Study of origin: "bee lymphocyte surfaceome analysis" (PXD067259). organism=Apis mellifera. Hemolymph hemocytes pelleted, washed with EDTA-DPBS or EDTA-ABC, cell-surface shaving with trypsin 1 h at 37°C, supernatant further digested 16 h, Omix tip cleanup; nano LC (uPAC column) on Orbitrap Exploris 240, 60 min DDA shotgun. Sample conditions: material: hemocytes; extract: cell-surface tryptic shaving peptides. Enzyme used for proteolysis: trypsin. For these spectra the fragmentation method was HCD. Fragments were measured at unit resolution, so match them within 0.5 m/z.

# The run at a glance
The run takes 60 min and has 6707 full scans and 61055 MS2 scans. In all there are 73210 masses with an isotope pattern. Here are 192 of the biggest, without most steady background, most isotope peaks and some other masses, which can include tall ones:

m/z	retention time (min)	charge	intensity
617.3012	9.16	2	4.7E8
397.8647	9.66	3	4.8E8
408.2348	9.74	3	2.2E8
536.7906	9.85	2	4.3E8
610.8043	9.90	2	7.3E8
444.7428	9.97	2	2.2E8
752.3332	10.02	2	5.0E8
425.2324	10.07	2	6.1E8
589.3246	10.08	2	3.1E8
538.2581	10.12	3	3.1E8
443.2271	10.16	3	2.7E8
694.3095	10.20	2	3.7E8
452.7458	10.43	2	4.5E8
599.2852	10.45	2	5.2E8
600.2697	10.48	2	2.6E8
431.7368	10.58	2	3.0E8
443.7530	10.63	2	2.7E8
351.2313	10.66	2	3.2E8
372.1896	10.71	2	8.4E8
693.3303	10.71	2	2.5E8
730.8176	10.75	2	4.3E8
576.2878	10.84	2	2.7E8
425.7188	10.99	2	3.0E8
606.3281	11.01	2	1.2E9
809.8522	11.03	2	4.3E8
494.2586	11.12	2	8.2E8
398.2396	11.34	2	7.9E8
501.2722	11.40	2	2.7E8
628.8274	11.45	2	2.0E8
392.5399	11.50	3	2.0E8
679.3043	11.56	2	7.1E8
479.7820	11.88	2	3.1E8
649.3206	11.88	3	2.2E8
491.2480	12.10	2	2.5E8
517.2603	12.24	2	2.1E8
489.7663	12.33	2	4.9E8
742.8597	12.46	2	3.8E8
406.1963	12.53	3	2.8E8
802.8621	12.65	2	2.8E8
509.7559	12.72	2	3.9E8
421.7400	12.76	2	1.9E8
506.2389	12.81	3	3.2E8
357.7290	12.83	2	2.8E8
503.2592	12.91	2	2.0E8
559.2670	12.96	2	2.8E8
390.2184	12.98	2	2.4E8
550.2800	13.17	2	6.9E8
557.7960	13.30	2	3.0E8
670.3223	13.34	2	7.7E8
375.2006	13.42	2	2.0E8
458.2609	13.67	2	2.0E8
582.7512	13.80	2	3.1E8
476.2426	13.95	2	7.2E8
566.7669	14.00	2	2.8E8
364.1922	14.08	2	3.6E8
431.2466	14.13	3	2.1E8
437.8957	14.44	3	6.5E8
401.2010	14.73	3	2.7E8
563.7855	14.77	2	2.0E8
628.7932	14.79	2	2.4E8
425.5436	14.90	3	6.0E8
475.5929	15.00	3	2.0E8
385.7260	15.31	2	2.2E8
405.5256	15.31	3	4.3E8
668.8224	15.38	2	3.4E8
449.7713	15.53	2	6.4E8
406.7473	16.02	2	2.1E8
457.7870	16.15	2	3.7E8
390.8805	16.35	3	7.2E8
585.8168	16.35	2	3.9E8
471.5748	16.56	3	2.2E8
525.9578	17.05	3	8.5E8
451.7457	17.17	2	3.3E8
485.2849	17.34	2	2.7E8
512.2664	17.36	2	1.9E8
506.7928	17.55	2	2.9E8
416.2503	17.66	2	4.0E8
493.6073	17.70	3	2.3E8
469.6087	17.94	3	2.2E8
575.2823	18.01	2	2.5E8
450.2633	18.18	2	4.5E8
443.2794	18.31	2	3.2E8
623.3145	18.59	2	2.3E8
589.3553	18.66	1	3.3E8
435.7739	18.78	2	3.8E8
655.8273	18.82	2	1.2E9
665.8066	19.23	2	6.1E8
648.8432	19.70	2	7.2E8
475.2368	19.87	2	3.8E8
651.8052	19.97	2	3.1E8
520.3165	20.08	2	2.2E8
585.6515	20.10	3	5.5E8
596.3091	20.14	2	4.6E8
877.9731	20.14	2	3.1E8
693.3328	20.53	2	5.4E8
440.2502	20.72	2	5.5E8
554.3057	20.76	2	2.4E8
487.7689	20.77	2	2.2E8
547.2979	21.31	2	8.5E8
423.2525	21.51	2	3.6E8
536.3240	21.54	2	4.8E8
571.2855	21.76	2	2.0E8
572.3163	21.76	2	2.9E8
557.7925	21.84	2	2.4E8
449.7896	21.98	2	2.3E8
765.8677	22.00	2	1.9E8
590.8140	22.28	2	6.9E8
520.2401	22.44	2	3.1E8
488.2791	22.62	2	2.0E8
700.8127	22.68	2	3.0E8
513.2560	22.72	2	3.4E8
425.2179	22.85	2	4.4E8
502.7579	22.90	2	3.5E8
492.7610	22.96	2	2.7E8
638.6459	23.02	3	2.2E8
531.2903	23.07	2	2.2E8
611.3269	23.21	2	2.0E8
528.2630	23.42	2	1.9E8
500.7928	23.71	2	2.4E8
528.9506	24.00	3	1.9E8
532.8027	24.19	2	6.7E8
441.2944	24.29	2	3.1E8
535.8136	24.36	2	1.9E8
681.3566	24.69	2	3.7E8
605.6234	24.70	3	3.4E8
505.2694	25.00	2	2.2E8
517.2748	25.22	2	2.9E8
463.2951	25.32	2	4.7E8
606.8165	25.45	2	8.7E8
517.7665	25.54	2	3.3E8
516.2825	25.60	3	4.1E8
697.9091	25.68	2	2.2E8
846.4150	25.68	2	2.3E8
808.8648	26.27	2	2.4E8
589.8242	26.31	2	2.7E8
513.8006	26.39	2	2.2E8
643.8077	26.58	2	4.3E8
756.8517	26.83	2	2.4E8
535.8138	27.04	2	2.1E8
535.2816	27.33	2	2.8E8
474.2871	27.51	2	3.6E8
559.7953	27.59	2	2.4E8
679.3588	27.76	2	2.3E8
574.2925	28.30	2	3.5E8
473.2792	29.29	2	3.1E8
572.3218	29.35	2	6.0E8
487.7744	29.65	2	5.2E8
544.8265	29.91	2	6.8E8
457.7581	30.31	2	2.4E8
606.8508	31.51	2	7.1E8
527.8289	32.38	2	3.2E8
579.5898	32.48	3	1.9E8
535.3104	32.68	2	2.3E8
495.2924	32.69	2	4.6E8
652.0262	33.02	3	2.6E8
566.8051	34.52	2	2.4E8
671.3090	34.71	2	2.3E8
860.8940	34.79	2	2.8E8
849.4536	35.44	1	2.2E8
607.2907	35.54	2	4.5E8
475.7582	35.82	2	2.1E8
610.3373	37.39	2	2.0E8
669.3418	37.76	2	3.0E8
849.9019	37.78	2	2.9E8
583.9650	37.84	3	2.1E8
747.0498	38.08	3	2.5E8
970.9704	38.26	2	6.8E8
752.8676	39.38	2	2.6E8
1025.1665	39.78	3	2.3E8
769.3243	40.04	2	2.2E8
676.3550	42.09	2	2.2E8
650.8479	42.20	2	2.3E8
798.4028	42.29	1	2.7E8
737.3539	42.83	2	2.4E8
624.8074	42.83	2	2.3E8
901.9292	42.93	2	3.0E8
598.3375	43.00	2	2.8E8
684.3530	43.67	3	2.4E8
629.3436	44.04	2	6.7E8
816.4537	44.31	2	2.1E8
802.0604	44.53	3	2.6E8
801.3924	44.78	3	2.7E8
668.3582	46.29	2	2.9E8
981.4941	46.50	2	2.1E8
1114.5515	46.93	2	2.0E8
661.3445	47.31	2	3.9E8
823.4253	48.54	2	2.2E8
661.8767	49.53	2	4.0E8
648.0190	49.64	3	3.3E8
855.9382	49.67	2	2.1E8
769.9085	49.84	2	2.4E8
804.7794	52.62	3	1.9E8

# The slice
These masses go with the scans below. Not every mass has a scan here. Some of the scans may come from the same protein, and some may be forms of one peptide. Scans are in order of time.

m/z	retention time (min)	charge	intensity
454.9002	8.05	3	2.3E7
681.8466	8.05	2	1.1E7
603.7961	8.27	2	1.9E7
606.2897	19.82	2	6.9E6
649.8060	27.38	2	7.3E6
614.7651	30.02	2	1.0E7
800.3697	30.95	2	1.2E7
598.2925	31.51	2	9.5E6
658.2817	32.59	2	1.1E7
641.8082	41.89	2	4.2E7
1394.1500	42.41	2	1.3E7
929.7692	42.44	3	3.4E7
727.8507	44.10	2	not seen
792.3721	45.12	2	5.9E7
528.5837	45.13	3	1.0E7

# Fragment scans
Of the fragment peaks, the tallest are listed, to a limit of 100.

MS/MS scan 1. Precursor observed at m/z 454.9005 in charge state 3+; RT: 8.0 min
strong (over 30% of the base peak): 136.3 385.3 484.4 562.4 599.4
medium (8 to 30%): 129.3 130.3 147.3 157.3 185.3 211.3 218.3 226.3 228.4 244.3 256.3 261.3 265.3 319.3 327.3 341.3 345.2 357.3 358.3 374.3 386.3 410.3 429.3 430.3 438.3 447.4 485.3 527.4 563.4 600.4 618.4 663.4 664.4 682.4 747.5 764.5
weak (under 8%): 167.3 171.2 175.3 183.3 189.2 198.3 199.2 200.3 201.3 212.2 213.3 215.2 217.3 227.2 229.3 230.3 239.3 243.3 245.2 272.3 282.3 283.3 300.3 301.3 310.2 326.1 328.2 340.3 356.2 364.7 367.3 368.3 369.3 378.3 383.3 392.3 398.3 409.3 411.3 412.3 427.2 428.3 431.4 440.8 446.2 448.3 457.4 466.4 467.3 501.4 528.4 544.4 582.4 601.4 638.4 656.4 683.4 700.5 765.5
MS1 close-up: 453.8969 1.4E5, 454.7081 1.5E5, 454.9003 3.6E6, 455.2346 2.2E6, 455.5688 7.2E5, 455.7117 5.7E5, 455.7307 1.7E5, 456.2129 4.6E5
Annotated peaks: y1 +K (147.3), y2 +A (218.3), y3 +T (319.3), y4 +Q (447.4), y5 +D (562.4), y6 +T (663.4), y7 +T (764.5), b2 +RV (256.3), b3 +E (385.3), b4 +V (484.4), b5 +D (599.4), b6 +T (700.5), y3-H2O (301.3), y4-H2O (429.3), y4-NH3 (430.3), y5-H2O (544.4), y7-NH3 (747.5), b3-H2O (367.3), b3-NH3 (368.3), b4-H2O (466.4), a2 (228.4), a3 (357.3), b3 M+1 (386.3), y4-NH3 M+1 (431.4), y4 M+1 (448.3), b4 M+1 (485.3), y5 M+1 (563.4), b5 M+1 (600.4), y6 M+1 (664.4), y7 M+1 (765.5)
Call: RVEVDTTDQTAK (0.99)

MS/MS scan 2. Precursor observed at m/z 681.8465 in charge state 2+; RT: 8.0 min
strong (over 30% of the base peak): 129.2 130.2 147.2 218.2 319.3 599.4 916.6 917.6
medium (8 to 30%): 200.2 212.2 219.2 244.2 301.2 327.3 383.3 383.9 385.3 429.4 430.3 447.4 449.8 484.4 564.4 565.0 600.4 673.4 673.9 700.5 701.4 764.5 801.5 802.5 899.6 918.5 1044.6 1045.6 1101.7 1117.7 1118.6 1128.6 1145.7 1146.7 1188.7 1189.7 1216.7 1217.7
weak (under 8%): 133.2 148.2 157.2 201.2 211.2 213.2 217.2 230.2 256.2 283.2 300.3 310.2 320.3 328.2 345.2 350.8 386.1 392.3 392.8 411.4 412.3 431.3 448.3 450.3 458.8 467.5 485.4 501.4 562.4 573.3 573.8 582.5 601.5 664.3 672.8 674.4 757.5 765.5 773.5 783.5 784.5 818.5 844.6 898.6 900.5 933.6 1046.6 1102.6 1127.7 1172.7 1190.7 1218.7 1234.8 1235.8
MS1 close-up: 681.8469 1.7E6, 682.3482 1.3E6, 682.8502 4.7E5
The same neutral mass as scan 1, in a different charge state and at about the same time. Recurring here: scan 1's b5, b6, y1, y2, y3, y4, y5 and y7.
Annotated peaks: y1 +K (147.2), y2 +A (218.2), y3 +T (319.3), y4 +Q (447.4), y5 +D (562.4), y7 +TT (764.5), b2 +RV (256.2), b3 +E (385.3), b4 +V (484.4), b5 +D (599.4), b6 +T (700.5), b7 +T (801.5), b8 +D (916.6), b9 +Q (1044.6), b10 +T (1145.7), b11 +A (1216.7), y2-H2O (200.2), y3-H2O (301.2), y4-H2O (429.4), y4-NH3 (430.3), y11-NH3 (1189.7), b4-NH3 (467.5), b5-NH3 (582.5), b7-H2O (783.5), b8-H2O (898.6), b8-NH3 (899.6), b10-H2O (1127.7), b10-NH3 (1128.6), a1 (129.2), a7 (773.5), a10 (1117.7), y11-H2O or a11 (1188.7), b3 M+1 (386.1), y4-NH3 M+1 (431.3), y4 M+1 (448.3), b4 M+1 (485.4), b5 M+1 (600.4), b6 M+1 (701.4), y7 M+1 (765.5), b7 M+1 (802.5), b8-NH3 M+1 (900.5), b8 M+1 (917.6), b9 M+1 (1045.6), b10 M+1 (1146.7), y11-NH3 M+1 (1190.7)
Call: RVEVDTTDQTAK (0.99)

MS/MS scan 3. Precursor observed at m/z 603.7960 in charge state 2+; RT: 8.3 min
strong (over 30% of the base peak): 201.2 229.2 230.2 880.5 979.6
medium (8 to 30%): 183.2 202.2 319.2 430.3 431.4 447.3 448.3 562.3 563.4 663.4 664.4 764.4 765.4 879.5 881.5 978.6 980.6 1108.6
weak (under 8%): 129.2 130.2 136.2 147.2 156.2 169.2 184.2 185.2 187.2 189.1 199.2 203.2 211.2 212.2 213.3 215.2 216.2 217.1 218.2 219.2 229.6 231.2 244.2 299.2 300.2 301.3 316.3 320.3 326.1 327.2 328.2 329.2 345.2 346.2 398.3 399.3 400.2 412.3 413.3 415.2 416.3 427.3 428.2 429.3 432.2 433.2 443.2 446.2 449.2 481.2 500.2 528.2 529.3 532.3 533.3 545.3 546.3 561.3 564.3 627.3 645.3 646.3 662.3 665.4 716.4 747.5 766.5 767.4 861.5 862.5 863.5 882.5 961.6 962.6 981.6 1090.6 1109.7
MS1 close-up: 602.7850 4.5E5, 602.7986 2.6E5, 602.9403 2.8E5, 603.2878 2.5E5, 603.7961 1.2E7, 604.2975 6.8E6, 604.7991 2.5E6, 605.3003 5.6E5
Relative to scan 2, this peptide measures about 156.10 Da lighter. Shared peaks include scan 2's y1, y2, y3, y4, y5 and y7. Moved by the same mass: scan 2's b3 to 229.2 (b2 here), b4 to 328.2 (b3 here).
Annotated peaks: y1 +K (147.2), y2 +A (218.2), y3 +T (319.2), y4 +Q (447.3), y5 +D (562.3), y6 +T (663.4), y7 +T (764.4), y8 +D (879.5), y9 +V (978.6), b2 +VE (229.2), b3 +V (328.2), y1-H2O (129.2), y1-NH3 (130.2), y4-H2O (429.3), y4-NH3 (430.3), y7-NH3 (747.5), y8-H2O (861.5), y8-NH3 (862.5), y10-NH3 (1090.6), b2-H2O (211.2), b6-H2O (627.3), a2 (201.2), a3 (300.2), a4 (415.2), y8-NH3 M+1 (863.5)
Call: VEVDTTDQTAK (0.99)

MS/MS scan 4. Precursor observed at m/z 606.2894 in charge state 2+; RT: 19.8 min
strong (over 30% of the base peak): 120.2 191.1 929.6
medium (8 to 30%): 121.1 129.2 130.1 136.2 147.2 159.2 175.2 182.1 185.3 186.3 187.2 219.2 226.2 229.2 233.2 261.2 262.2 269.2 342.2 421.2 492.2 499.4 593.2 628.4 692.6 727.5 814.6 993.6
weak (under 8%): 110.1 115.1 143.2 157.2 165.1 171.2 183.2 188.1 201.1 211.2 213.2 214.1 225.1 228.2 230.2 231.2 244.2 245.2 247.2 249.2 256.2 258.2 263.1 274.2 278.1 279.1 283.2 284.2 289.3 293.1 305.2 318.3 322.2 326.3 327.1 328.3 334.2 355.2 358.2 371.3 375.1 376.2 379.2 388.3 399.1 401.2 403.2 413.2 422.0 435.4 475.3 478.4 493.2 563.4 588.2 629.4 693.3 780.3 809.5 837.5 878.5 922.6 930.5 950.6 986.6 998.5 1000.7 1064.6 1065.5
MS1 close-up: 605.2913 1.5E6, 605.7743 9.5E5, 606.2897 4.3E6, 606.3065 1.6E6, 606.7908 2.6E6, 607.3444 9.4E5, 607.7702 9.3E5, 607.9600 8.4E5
Annotated peaks: y1 +R (175.2), y2 +M(+15.99) (322.2), y3 +L (435.4), y4 +Q (563.4), y5 +E (692.6), y7 +SV (878.5), y8 +D (993.6), y9 +A (1064.6), b2 +FA (219.2), b3 +D (334.2), b4 +S (421.2), y1-H2O (157.2), y2-NH3 (305.2), b2-H2O (201.1), b4-H2O (403.2), a2 (191.1)
Call: FADSVEQLM(+15.99)R (0.99)

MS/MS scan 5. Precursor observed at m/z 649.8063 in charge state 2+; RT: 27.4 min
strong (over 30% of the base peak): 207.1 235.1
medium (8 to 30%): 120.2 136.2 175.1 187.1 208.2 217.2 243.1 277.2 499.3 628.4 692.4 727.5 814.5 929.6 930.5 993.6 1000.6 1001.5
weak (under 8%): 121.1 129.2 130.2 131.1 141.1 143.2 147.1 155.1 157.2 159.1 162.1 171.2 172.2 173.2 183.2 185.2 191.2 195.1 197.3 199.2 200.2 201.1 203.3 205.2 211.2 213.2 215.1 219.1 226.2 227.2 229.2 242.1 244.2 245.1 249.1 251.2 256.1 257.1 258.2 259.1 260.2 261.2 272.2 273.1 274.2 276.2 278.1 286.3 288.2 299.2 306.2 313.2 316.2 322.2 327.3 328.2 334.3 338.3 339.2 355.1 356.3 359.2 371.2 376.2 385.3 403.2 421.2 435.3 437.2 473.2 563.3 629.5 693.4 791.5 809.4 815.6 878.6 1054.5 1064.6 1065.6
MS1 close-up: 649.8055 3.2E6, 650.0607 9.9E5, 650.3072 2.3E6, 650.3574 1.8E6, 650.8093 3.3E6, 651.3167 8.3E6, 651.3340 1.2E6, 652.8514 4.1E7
Compared with scan 4, this peptide measures about 87.03 Da heavier. Recurring here: that scan's y1, y2, y3, y4, y5, y7, y8 and y9. Moved by the same mass: scan 4's b2 to 306.2 (b3 here), b3 to 421.2 (b4 here).
Annotated peaks: y1 +R (175.1), y2 +M(+15.99) (322.2), y3 +L (435.3), y4 +Q (563.3), y5 +E (692.4), y6 +V (791.5), y7 +S (878.6), y8 +D (993.6), y9 +A (1064.6), b2 +SF (235.1), b3 +A (306.2), b4 +D (421.2), y1-H2O (157.2), b2-H2O (217.2), b3-H2O (288.2), b4-H2O (403.2), a2 (207.1), imm. F (120.2), y5 M+1 (693.4), y9 M+1 (1065.6)
Call: SFADSVEQLM(+15.99)R (0.99)

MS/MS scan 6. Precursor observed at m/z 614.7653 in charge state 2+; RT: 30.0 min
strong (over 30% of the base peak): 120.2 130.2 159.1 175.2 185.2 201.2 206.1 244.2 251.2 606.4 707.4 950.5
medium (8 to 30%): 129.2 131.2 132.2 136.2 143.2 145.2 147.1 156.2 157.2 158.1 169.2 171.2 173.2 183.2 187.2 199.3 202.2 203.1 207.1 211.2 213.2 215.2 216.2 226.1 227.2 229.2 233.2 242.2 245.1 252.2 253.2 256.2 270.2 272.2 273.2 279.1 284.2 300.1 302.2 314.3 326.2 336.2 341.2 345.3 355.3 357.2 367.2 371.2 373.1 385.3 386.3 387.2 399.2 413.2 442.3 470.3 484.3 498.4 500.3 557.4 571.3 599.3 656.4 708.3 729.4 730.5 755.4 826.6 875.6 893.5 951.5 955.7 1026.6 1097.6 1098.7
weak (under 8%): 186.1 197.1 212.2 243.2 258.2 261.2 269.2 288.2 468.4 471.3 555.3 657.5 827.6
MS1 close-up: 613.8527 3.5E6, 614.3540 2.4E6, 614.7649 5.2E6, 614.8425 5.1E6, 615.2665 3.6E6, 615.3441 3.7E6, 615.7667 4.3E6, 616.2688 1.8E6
Annotated peaks: y1 +R (175.2), y6 (707.4), y7 +W (893.5), y8 +G (950.5), y9 +F (1097.6), b2 +MF (279.1), b3 +G (336.2), y1-H2O (157.2), b2-H2O (261.2), a2 (251.2), imm. F (120.2), imm. W (159.1), y6 M+1 (708.3), y8 M+1 (951.5), y9 M+1 (1098.7)
Call: MFGWTGNMER (0.99)

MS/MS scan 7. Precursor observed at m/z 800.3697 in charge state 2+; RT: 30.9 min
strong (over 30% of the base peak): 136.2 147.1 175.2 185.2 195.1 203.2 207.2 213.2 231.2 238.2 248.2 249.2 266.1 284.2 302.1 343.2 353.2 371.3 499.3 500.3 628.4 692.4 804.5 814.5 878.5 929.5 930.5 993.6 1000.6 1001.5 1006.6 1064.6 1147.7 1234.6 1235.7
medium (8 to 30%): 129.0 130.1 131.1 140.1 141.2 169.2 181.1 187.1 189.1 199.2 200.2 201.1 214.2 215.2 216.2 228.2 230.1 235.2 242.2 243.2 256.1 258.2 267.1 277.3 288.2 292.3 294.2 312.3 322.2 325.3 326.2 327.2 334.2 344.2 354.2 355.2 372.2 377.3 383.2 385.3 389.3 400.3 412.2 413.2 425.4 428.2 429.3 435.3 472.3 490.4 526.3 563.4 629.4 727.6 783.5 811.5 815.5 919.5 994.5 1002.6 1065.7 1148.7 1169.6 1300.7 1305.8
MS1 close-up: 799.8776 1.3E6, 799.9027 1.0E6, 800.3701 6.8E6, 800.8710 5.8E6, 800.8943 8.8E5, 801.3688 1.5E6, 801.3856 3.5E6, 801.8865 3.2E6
Against scan 5, the neutral mass is about 301.13 Da heavier. The peaks in common include scan 5's y1, y2, y3, y4, y5, y7, y8 and y9.
Annotated peaks: y1 +R (175.2), y2 +M(+15.99) (322.2), y3 +L (435.3), y4 +Q (563.4), y5 +E (692.4), y7 +SV (878.5), y8 +D (993.6), y9 +A (1064.6), b2 +ET (231.2), b3 +A (302.1), b4 +S (389.3), b2-H2O (213.2), b3-H2O (284.2), b4-H2O (371.3), a2 (203.2), b4-H2O M+1 (372.2), y8 M+1 (994.5), y9 M+1 (1065.7)
Call: ETASFADSVEQLM(+15.99)R (0.99)

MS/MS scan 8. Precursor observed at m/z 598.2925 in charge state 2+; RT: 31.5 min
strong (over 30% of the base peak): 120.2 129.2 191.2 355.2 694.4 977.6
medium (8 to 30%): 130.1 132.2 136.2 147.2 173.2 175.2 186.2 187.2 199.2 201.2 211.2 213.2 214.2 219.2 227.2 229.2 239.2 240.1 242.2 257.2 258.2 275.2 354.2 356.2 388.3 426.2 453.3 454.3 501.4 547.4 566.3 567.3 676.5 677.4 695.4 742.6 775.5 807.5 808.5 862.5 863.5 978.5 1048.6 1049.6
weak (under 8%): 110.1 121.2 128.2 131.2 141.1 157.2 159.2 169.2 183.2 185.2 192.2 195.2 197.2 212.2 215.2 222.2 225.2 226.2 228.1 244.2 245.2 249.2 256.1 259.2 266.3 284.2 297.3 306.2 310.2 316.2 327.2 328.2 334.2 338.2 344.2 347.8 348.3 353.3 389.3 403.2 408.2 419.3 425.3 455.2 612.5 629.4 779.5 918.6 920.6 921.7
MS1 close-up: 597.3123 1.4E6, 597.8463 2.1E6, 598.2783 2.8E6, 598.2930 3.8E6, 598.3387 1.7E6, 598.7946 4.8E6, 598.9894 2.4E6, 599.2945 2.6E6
Against scan 4, this peptide measures about 15.99 Da lighter. The peaks in common include scan 4's b2, b3 and y1. Moved by the same mass: that scan's y3 to 419.3, y4 to 547.4, y5 to 676.5, y7 to 862.5, y8 to 977.6.
Annotated peaks: y1 +R (175.2), y3 +LM (419.3), y4 +Q (547.4), y5 +E (676.5), y6 +V (775.5), y6++ (388.3), y7 +S (862.5), y8 +D (977.6), y9 +A (1048.6), b2 +FA (219.2), b3 +D (334.2), y1-H2O (157.2), b2-H2O (201.2), b3-H2O (316.2), b4-H2O (403.2), a2 (191.2), y5 M+1 (677.4), y7 M+1 (863.5), y8 M+1 (978.5), y9 M+1 (1049.6)
Call: FADSVEQLMR (0.99)

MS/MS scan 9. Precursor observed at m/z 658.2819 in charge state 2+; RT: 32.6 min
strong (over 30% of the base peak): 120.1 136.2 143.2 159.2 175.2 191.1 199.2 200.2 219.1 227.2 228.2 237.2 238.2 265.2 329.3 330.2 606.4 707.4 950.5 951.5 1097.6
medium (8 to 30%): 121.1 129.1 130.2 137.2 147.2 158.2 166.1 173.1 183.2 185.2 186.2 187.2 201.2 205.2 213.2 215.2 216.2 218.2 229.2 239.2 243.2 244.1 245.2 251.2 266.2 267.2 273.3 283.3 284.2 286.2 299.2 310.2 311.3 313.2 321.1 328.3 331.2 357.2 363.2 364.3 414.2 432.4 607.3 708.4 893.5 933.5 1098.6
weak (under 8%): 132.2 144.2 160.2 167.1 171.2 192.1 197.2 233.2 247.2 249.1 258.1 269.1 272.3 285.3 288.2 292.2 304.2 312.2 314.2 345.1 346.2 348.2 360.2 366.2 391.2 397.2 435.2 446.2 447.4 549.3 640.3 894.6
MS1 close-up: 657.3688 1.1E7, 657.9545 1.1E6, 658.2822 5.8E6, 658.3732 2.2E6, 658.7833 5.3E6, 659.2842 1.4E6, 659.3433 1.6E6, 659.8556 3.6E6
Against scan 6, the neutral mass is about 87.03 Da heavier. Recurring here: scan 6's y1, y6, y7, y8 and y9. Shifted by that mass: scan 6's b2 to 366.2 (b3 here).
Annotated peaks: y1 +R (175.2), y2 +E (304.2), y3 +M (435.2), y4 +N (549.3), y5 +G (606.4), y6 +T (707.4), y7 +W (893.5), y8 +G (950.5), y9 +F (1097.6), b2 +SM (219.1), b3 +F (366.2), y2-H2O (286.2), y8-NH3 (933.5), b3-H2O (348.2), a2 (191.1), imm. F (120.1), imm. W (159.2), y5 M+1 (607.3), y6 M+1 (708.4), y7 M+1 (894.6), y8 M+1 (951.5), y9 M+1 (1098.6)
Call: SMFGWTGNMER (0.99)

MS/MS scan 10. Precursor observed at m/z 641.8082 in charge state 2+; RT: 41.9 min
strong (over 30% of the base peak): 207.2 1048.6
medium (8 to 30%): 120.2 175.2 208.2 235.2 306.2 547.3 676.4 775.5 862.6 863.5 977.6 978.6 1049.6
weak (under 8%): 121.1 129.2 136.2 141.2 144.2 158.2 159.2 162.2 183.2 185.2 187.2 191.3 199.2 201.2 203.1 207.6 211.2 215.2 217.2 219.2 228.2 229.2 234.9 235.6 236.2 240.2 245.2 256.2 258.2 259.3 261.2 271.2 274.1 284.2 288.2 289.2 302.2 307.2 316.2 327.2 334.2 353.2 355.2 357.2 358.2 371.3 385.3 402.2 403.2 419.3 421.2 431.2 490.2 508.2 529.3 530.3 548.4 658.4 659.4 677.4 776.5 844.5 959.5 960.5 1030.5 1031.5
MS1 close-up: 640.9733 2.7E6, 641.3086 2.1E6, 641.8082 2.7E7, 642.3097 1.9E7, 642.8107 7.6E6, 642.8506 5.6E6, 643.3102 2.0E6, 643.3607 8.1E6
Relative to scan 5, this peptide measures about 16.00 Da lighter. Shared peaks include scan 5's b2 and y1. Shifted by that mass: scan 5's y3 to 419.3, y4 to 547.3, y5 to 676.4, y6 to 775.5, y7 to 862.6.
Annotated peaks: y1 +R (175.2), y3 +LM (419.3), y4 +Q (547.3), y5 +E (676.4), y6 +V (775.5), y7 +S (862.6), y8 +D (977.6), y9 +A (1048.6), b2 +SF (235.2), y3-NH3 (402.2), y4-NH3 (530.3), y9-H2O (1030.5), y9-NH3 (1031.5), a2 (207.2), b3 or y2 (306.2), imm. F (120.2), y4 M+1 (548.4), y5 M+1 (677.4), y6 M+1 (776.5), y7 M+1 (863.5), y8 M+1 (978.6), y9 M+1 (1049.6)
Call: SFADSVEQLMR (0.99)

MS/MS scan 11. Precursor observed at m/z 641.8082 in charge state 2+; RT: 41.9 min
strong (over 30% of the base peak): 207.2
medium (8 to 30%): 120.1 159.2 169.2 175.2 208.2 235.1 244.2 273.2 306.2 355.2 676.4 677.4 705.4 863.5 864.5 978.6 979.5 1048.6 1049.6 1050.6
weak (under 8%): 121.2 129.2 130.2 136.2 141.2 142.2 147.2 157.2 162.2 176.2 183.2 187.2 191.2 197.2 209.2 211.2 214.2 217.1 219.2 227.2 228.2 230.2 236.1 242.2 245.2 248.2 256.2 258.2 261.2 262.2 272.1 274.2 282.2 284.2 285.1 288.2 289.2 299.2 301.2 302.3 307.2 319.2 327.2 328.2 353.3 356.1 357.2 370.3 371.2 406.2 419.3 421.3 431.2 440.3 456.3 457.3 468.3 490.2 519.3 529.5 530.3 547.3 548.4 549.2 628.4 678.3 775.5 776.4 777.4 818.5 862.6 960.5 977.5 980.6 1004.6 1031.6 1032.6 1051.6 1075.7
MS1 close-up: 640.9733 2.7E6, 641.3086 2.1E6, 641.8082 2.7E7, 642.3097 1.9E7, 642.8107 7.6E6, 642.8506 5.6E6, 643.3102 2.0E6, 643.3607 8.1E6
Same precursor as scan 10 and at about the same time. The peaks in common include scan 10's b2, y1, y3, y4, y5, y6, y7 and y9.
Annotated peaks: y1 +R (175.2), y3 +LM (419.3), y4 +Q (547.3), y5 +E (676.4), y6 +V (775.5), y7 +S (862.6), y9 +AD (1048.6), b2 +SF (235.1), b4 +AD (421.3), y1-H2O (157.2), y4-H2O (529.5), y4-NH3 (530.3), y9-NH3 (1031.6), b2-H2O (217.1), b5-H2O (490.2), a2 (207.2), y2 or b3 (306.2), imm. F (120.1)
Call: SFADSVEQLMR (0.99)

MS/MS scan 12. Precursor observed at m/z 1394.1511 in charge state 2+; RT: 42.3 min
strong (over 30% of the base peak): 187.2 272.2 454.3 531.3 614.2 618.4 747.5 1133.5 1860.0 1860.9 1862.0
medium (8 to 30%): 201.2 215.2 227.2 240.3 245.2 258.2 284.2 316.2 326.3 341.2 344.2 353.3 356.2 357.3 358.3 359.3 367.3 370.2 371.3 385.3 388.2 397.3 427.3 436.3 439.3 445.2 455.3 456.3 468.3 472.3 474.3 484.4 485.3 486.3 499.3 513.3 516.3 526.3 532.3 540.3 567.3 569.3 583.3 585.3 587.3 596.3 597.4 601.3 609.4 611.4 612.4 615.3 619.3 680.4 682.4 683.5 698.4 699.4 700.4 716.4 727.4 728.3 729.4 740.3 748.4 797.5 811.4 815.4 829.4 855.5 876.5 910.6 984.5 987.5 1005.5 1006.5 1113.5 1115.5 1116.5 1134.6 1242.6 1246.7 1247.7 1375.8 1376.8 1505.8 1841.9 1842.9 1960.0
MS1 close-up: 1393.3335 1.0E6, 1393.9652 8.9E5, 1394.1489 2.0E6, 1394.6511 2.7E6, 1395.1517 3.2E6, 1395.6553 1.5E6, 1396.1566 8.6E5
Annotated peaks: y4 (474.3), y5 +G (531.3), y6 +S (618.4), y7 +E (747.5), y8 +E (876.5), y9 +E (1005.5), y10 +Q (1133.5), y11 +I (1246.7), y12 +E (1375.8), y16 (1860.0), b2 +TL (215.2), b3 +G (272.2), b4 +I (385.3), b5 +S (472.3), b6 +L (585.3), b7 +D (700.4), b8 +E (829.4), y2-H2O (258.2), y4-H2O (456.3), y6-NH3 (601.3), y7-H2O (729.4), y9-H2O (987.5), y10-H2O (1115.5), y10-NH3 (1116.5), b4-H2O (367.3), b5-H2O (454.3), b6-H2O (567.3), b7-H2O (682.4), b8-H2O (811.4), b9-H2O (910.6), a2 (187.2), a4 (357.3), b5-H2O M+1 (455.3), y5 M+1 (532.3), y6 M+1 (619.3), y7 M+1 (748.4), y9 M+1 (1006.5), y10 M+1 (1134.6), y11 M+1 (1247.7), y12 M+1 (1376.8), y16 M+1 (1860.9)
Call: TLGISLDEVPEEEEIQEEESGPTEK (0.99)

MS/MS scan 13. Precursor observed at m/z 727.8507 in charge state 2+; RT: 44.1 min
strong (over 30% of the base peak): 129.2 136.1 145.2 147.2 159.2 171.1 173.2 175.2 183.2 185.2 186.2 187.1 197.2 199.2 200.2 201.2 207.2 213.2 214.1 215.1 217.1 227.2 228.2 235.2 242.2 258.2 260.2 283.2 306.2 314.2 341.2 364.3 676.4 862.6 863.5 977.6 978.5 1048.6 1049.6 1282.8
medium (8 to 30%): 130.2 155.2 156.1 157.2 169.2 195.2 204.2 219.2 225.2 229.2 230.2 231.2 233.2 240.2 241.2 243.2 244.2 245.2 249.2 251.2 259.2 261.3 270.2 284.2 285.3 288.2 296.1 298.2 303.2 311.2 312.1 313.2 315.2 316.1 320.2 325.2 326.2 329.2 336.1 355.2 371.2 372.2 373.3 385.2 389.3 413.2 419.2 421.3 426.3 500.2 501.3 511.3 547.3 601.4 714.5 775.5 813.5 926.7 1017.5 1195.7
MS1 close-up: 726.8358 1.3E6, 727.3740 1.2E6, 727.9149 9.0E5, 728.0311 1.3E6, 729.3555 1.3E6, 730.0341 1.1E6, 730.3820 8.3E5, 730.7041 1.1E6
Relative to scan 10, the neutral mass is about 172.08 Da heavier. Recurring here: that scan's y1, y3, y4, y5, y6, y7, y8 and y9.
Annotated peaks: y1 +R (175.2), y2 +M (306.2), y3 +L (419.2), y4 +Q (547.3), y5 +E (676.4), y6 +V (775.5), y7 +S (862.6), y8 +D (977.6), y9 +A (1048.6), y10 +F (1195.7), y11 +S (1282.8), b2 +TA (173.2), b3 +S (260.2), y1-H2O (157.2), y2-H2O (288.2), b2-H2O (155.2), b3-H2O (242.2), b4-H2O (389.3), a2 (145.2), y7 M+1 (863.5), y8 M+1 (978.5), y9 M+1 (1049.6)
Call: TASFADSVEQLMR (0.99)

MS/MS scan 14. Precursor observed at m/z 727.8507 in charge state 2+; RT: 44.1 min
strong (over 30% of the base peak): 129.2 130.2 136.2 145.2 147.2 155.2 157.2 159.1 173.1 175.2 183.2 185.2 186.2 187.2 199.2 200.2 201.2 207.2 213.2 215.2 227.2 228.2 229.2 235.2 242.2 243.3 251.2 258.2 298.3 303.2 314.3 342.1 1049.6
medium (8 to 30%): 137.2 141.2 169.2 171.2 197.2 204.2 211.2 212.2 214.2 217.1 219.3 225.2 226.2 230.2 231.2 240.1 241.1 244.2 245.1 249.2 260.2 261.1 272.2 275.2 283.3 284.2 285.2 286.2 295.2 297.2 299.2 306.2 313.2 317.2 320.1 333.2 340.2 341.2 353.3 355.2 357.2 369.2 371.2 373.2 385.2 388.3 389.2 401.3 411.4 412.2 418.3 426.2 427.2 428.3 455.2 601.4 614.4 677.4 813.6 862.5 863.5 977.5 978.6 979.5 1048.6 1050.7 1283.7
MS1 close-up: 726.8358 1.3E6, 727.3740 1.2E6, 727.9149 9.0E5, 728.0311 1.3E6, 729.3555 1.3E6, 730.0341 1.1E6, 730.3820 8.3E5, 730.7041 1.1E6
Same precursor as scan 13 and at about the same time. Shared peaks include scan 13's b2, b3, y1, y2, y7, y8 and y9.
Annotated peaks: y1 +R (175.2), y2 +M (306.2), y6++ (388.3), y7 +S (862.5), y8 +D (977.5), y9 +A (1048.6), y12++ +ASF (677.4), b2 +TA (173.1), b3 +S (260.2), y3-H2O (401.3), b4-H2O (389.2), a2 (145.2)
Call: TASFADSVEQLMR (0.90)

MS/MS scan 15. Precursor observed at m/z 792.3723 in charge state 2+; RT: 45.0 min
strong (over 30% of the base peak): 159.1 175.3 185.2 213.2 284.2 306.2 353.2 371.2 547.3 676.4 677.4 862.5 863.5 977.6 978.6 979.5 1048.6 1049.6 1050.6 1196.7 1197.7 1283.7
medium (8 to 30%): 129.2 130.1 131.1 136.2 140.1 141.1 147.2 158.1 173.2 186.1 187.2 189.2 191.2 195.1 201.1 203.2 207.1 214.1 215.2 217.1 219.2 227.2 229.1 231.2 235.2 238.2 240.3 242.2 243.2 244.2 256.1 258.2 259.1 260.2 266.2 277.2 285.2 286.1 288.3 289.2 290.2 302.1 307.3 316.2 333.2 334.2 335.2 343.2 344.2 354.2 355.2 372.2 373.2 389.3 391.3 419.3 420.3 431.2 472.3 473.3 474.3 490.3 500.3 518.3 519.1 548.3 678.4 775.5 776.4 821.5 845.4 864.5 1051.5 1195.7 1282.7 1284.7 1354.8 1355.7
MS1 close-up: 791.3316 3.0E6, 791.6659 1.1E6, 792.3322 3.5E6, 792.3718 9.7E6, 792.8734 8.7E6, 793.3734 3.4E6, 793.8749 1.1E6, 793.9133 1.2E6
Against scan 7, this peptide measures about 15.99 Da lighter. The peaks in common include scan 7's b2, b3, b4 and y1. Moved by the same mass: that scan's y2 to 306.2, y3 to 419.3, y4 to 547.3, y5 to 676.4, y7 to 862.5.
Annotated peaks: y1 +R (175.3), y2 +M (306.2), y3 +L (419.3), y4 +Q (547.3), y5 +E (676.4), y6 +V (775.5), y7 +S (862.5), y8 +D (977.6), y9 +A (1048.6), y10 +F (1195.7), y11 +S (1282.7), b2 +ET (231.2), b3 +A (302.1), b4 +S (389.3), y1-NH3 (158.1), y2-H2O (288.3), b2-H2O (213.2), b3-H2O (284.2), b4-H2O (371.2), b5-H2O (518.3), a2 (203.2), b4-H2O M+1 (372.2), y4 M+1 (548.3)
Call: ETASFADSVEQLMR (0.99)

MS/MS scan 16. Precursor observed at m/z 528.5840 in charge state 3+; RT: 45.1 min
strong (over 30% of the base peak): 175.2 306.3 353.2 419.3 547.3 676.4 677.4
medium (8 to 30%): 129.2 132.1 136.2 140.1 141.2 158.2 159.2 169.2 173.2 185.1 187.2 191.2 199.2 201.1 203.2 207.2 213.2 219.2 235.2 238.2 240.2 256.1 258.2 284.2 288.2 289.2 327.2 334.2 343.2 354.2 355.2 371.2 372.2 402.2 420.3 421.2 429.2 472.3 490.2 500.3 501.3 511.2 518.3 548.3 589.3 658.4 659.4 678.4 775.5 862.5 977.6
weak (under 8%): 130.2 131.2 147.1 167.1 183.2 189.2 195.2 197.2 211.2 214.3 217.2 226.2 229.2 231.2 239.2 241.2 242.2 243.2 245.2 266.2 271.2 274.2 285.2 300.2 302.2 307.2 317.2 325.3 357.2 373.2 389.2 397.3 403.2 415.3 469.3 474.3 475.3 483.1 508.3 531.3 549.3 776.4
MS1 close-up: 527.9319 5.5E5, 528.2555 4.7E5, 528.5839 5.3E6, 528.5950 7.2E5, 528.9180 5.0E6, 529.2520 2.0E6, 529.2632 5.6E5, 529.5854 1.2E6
The same neutral mass as scan 15, at another charge and at about the same time. The peaks in common include that scan's y1, y2, y3, y4, y5, y6, y7 and y8.
Annotated peaks: y1 +R (175.2), y2 +M (306.3), y3 +L (419.3), y4 +Q (547.3), y5 +E (676.4), y6 +V (775.5), y7 +S (862.5), y8 +D (977.6), b2 +ET (231.2), b3 +A (302.2), b4 +S (389.2), y2-H2O (288.2), y2-NH3 (289.2), y3-NH3 (402.2), y5-H2O (658.4), b2-H2O (213.2), b3-H2O (284.2), b4-H2O (371.2), b5-H2O (518.3), a2 (203.2), a5 (508.3), b6-H2O or y10-H2O++ (589.3), b4-H2O M+1 (372.2), y3 M+1 (420.3), y4 M+1 (548.3), y6 M+1 (776.4)
Call: ETASFADSVEQLMR (0.99)

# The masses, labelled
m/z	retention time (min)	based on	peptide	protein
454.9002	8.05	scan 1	RVEVDTTDQTAK	Heat shock protein 83 (A0A7M7R608)
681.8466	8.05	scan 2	RVEVDTTDQTAK	Heat shock protein 83 (A0A7M7R608)
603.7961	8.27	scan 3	VEVDTTDQTAK	Heat shock protein 83 (A0A7M7R608)
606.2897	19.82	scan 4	FADSVEQLM(+15.99)R	Heat shock protein 83 (A0A7M7R608)
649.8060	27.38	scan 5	SFADSVEQLM(+15.99)R	Heat shock protein 83 (A0A7M7R608)
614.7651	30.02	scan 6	MFGWTGNMER	Heat shock protein 83 (A0A7M7R608)
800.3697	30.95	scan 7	ETASFADSVEQLM(+15.99)R	Heat shock protein 83 (A0A7M7R608)
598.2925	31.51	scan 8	FADSVEQLMR	Heat shock protein 83 (A0A7M7R608)
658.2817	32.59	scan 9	SMFGWTGNMER	Heat shock protein 83 (A0A7M7R608)
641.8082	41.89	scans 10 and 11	SFADSVEQLMR	Heat shock protein 83 (A0A7M7R608)
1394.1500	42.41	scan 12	TLGISLDEVPEEEEIQEEESGPTEK	Heat shock protein 83 (A0A7M7R608)
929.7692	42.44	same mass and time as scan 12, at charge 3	TLGISLDEVPEEEEIQEEESGPTEK	Heat shock protein 83 (A0A7M7R608)
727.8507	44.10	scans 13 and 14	TASFADSVEQLMR	Heat shock protein 83 (A0A7M7R608)
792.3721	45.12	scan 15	ETASFADSVEQLMR	Heat shock protein 83 (A0A7M7R608)
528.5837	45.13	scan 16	ETASFADSVEQLMR	Heat shock protein 83 (A0A7M7R608)

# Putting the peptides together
- Scans 1, 2, 3, 4, 5, 6, 7, 8, 9, 10, 11, 12, 13, 14, 15 and 16: 9 peptides of Heat shock protein 83 (412150, A0A7M7R608). These scans cover residues 654-664, 704-715, 735-748 and 750-774 of its 798 residues.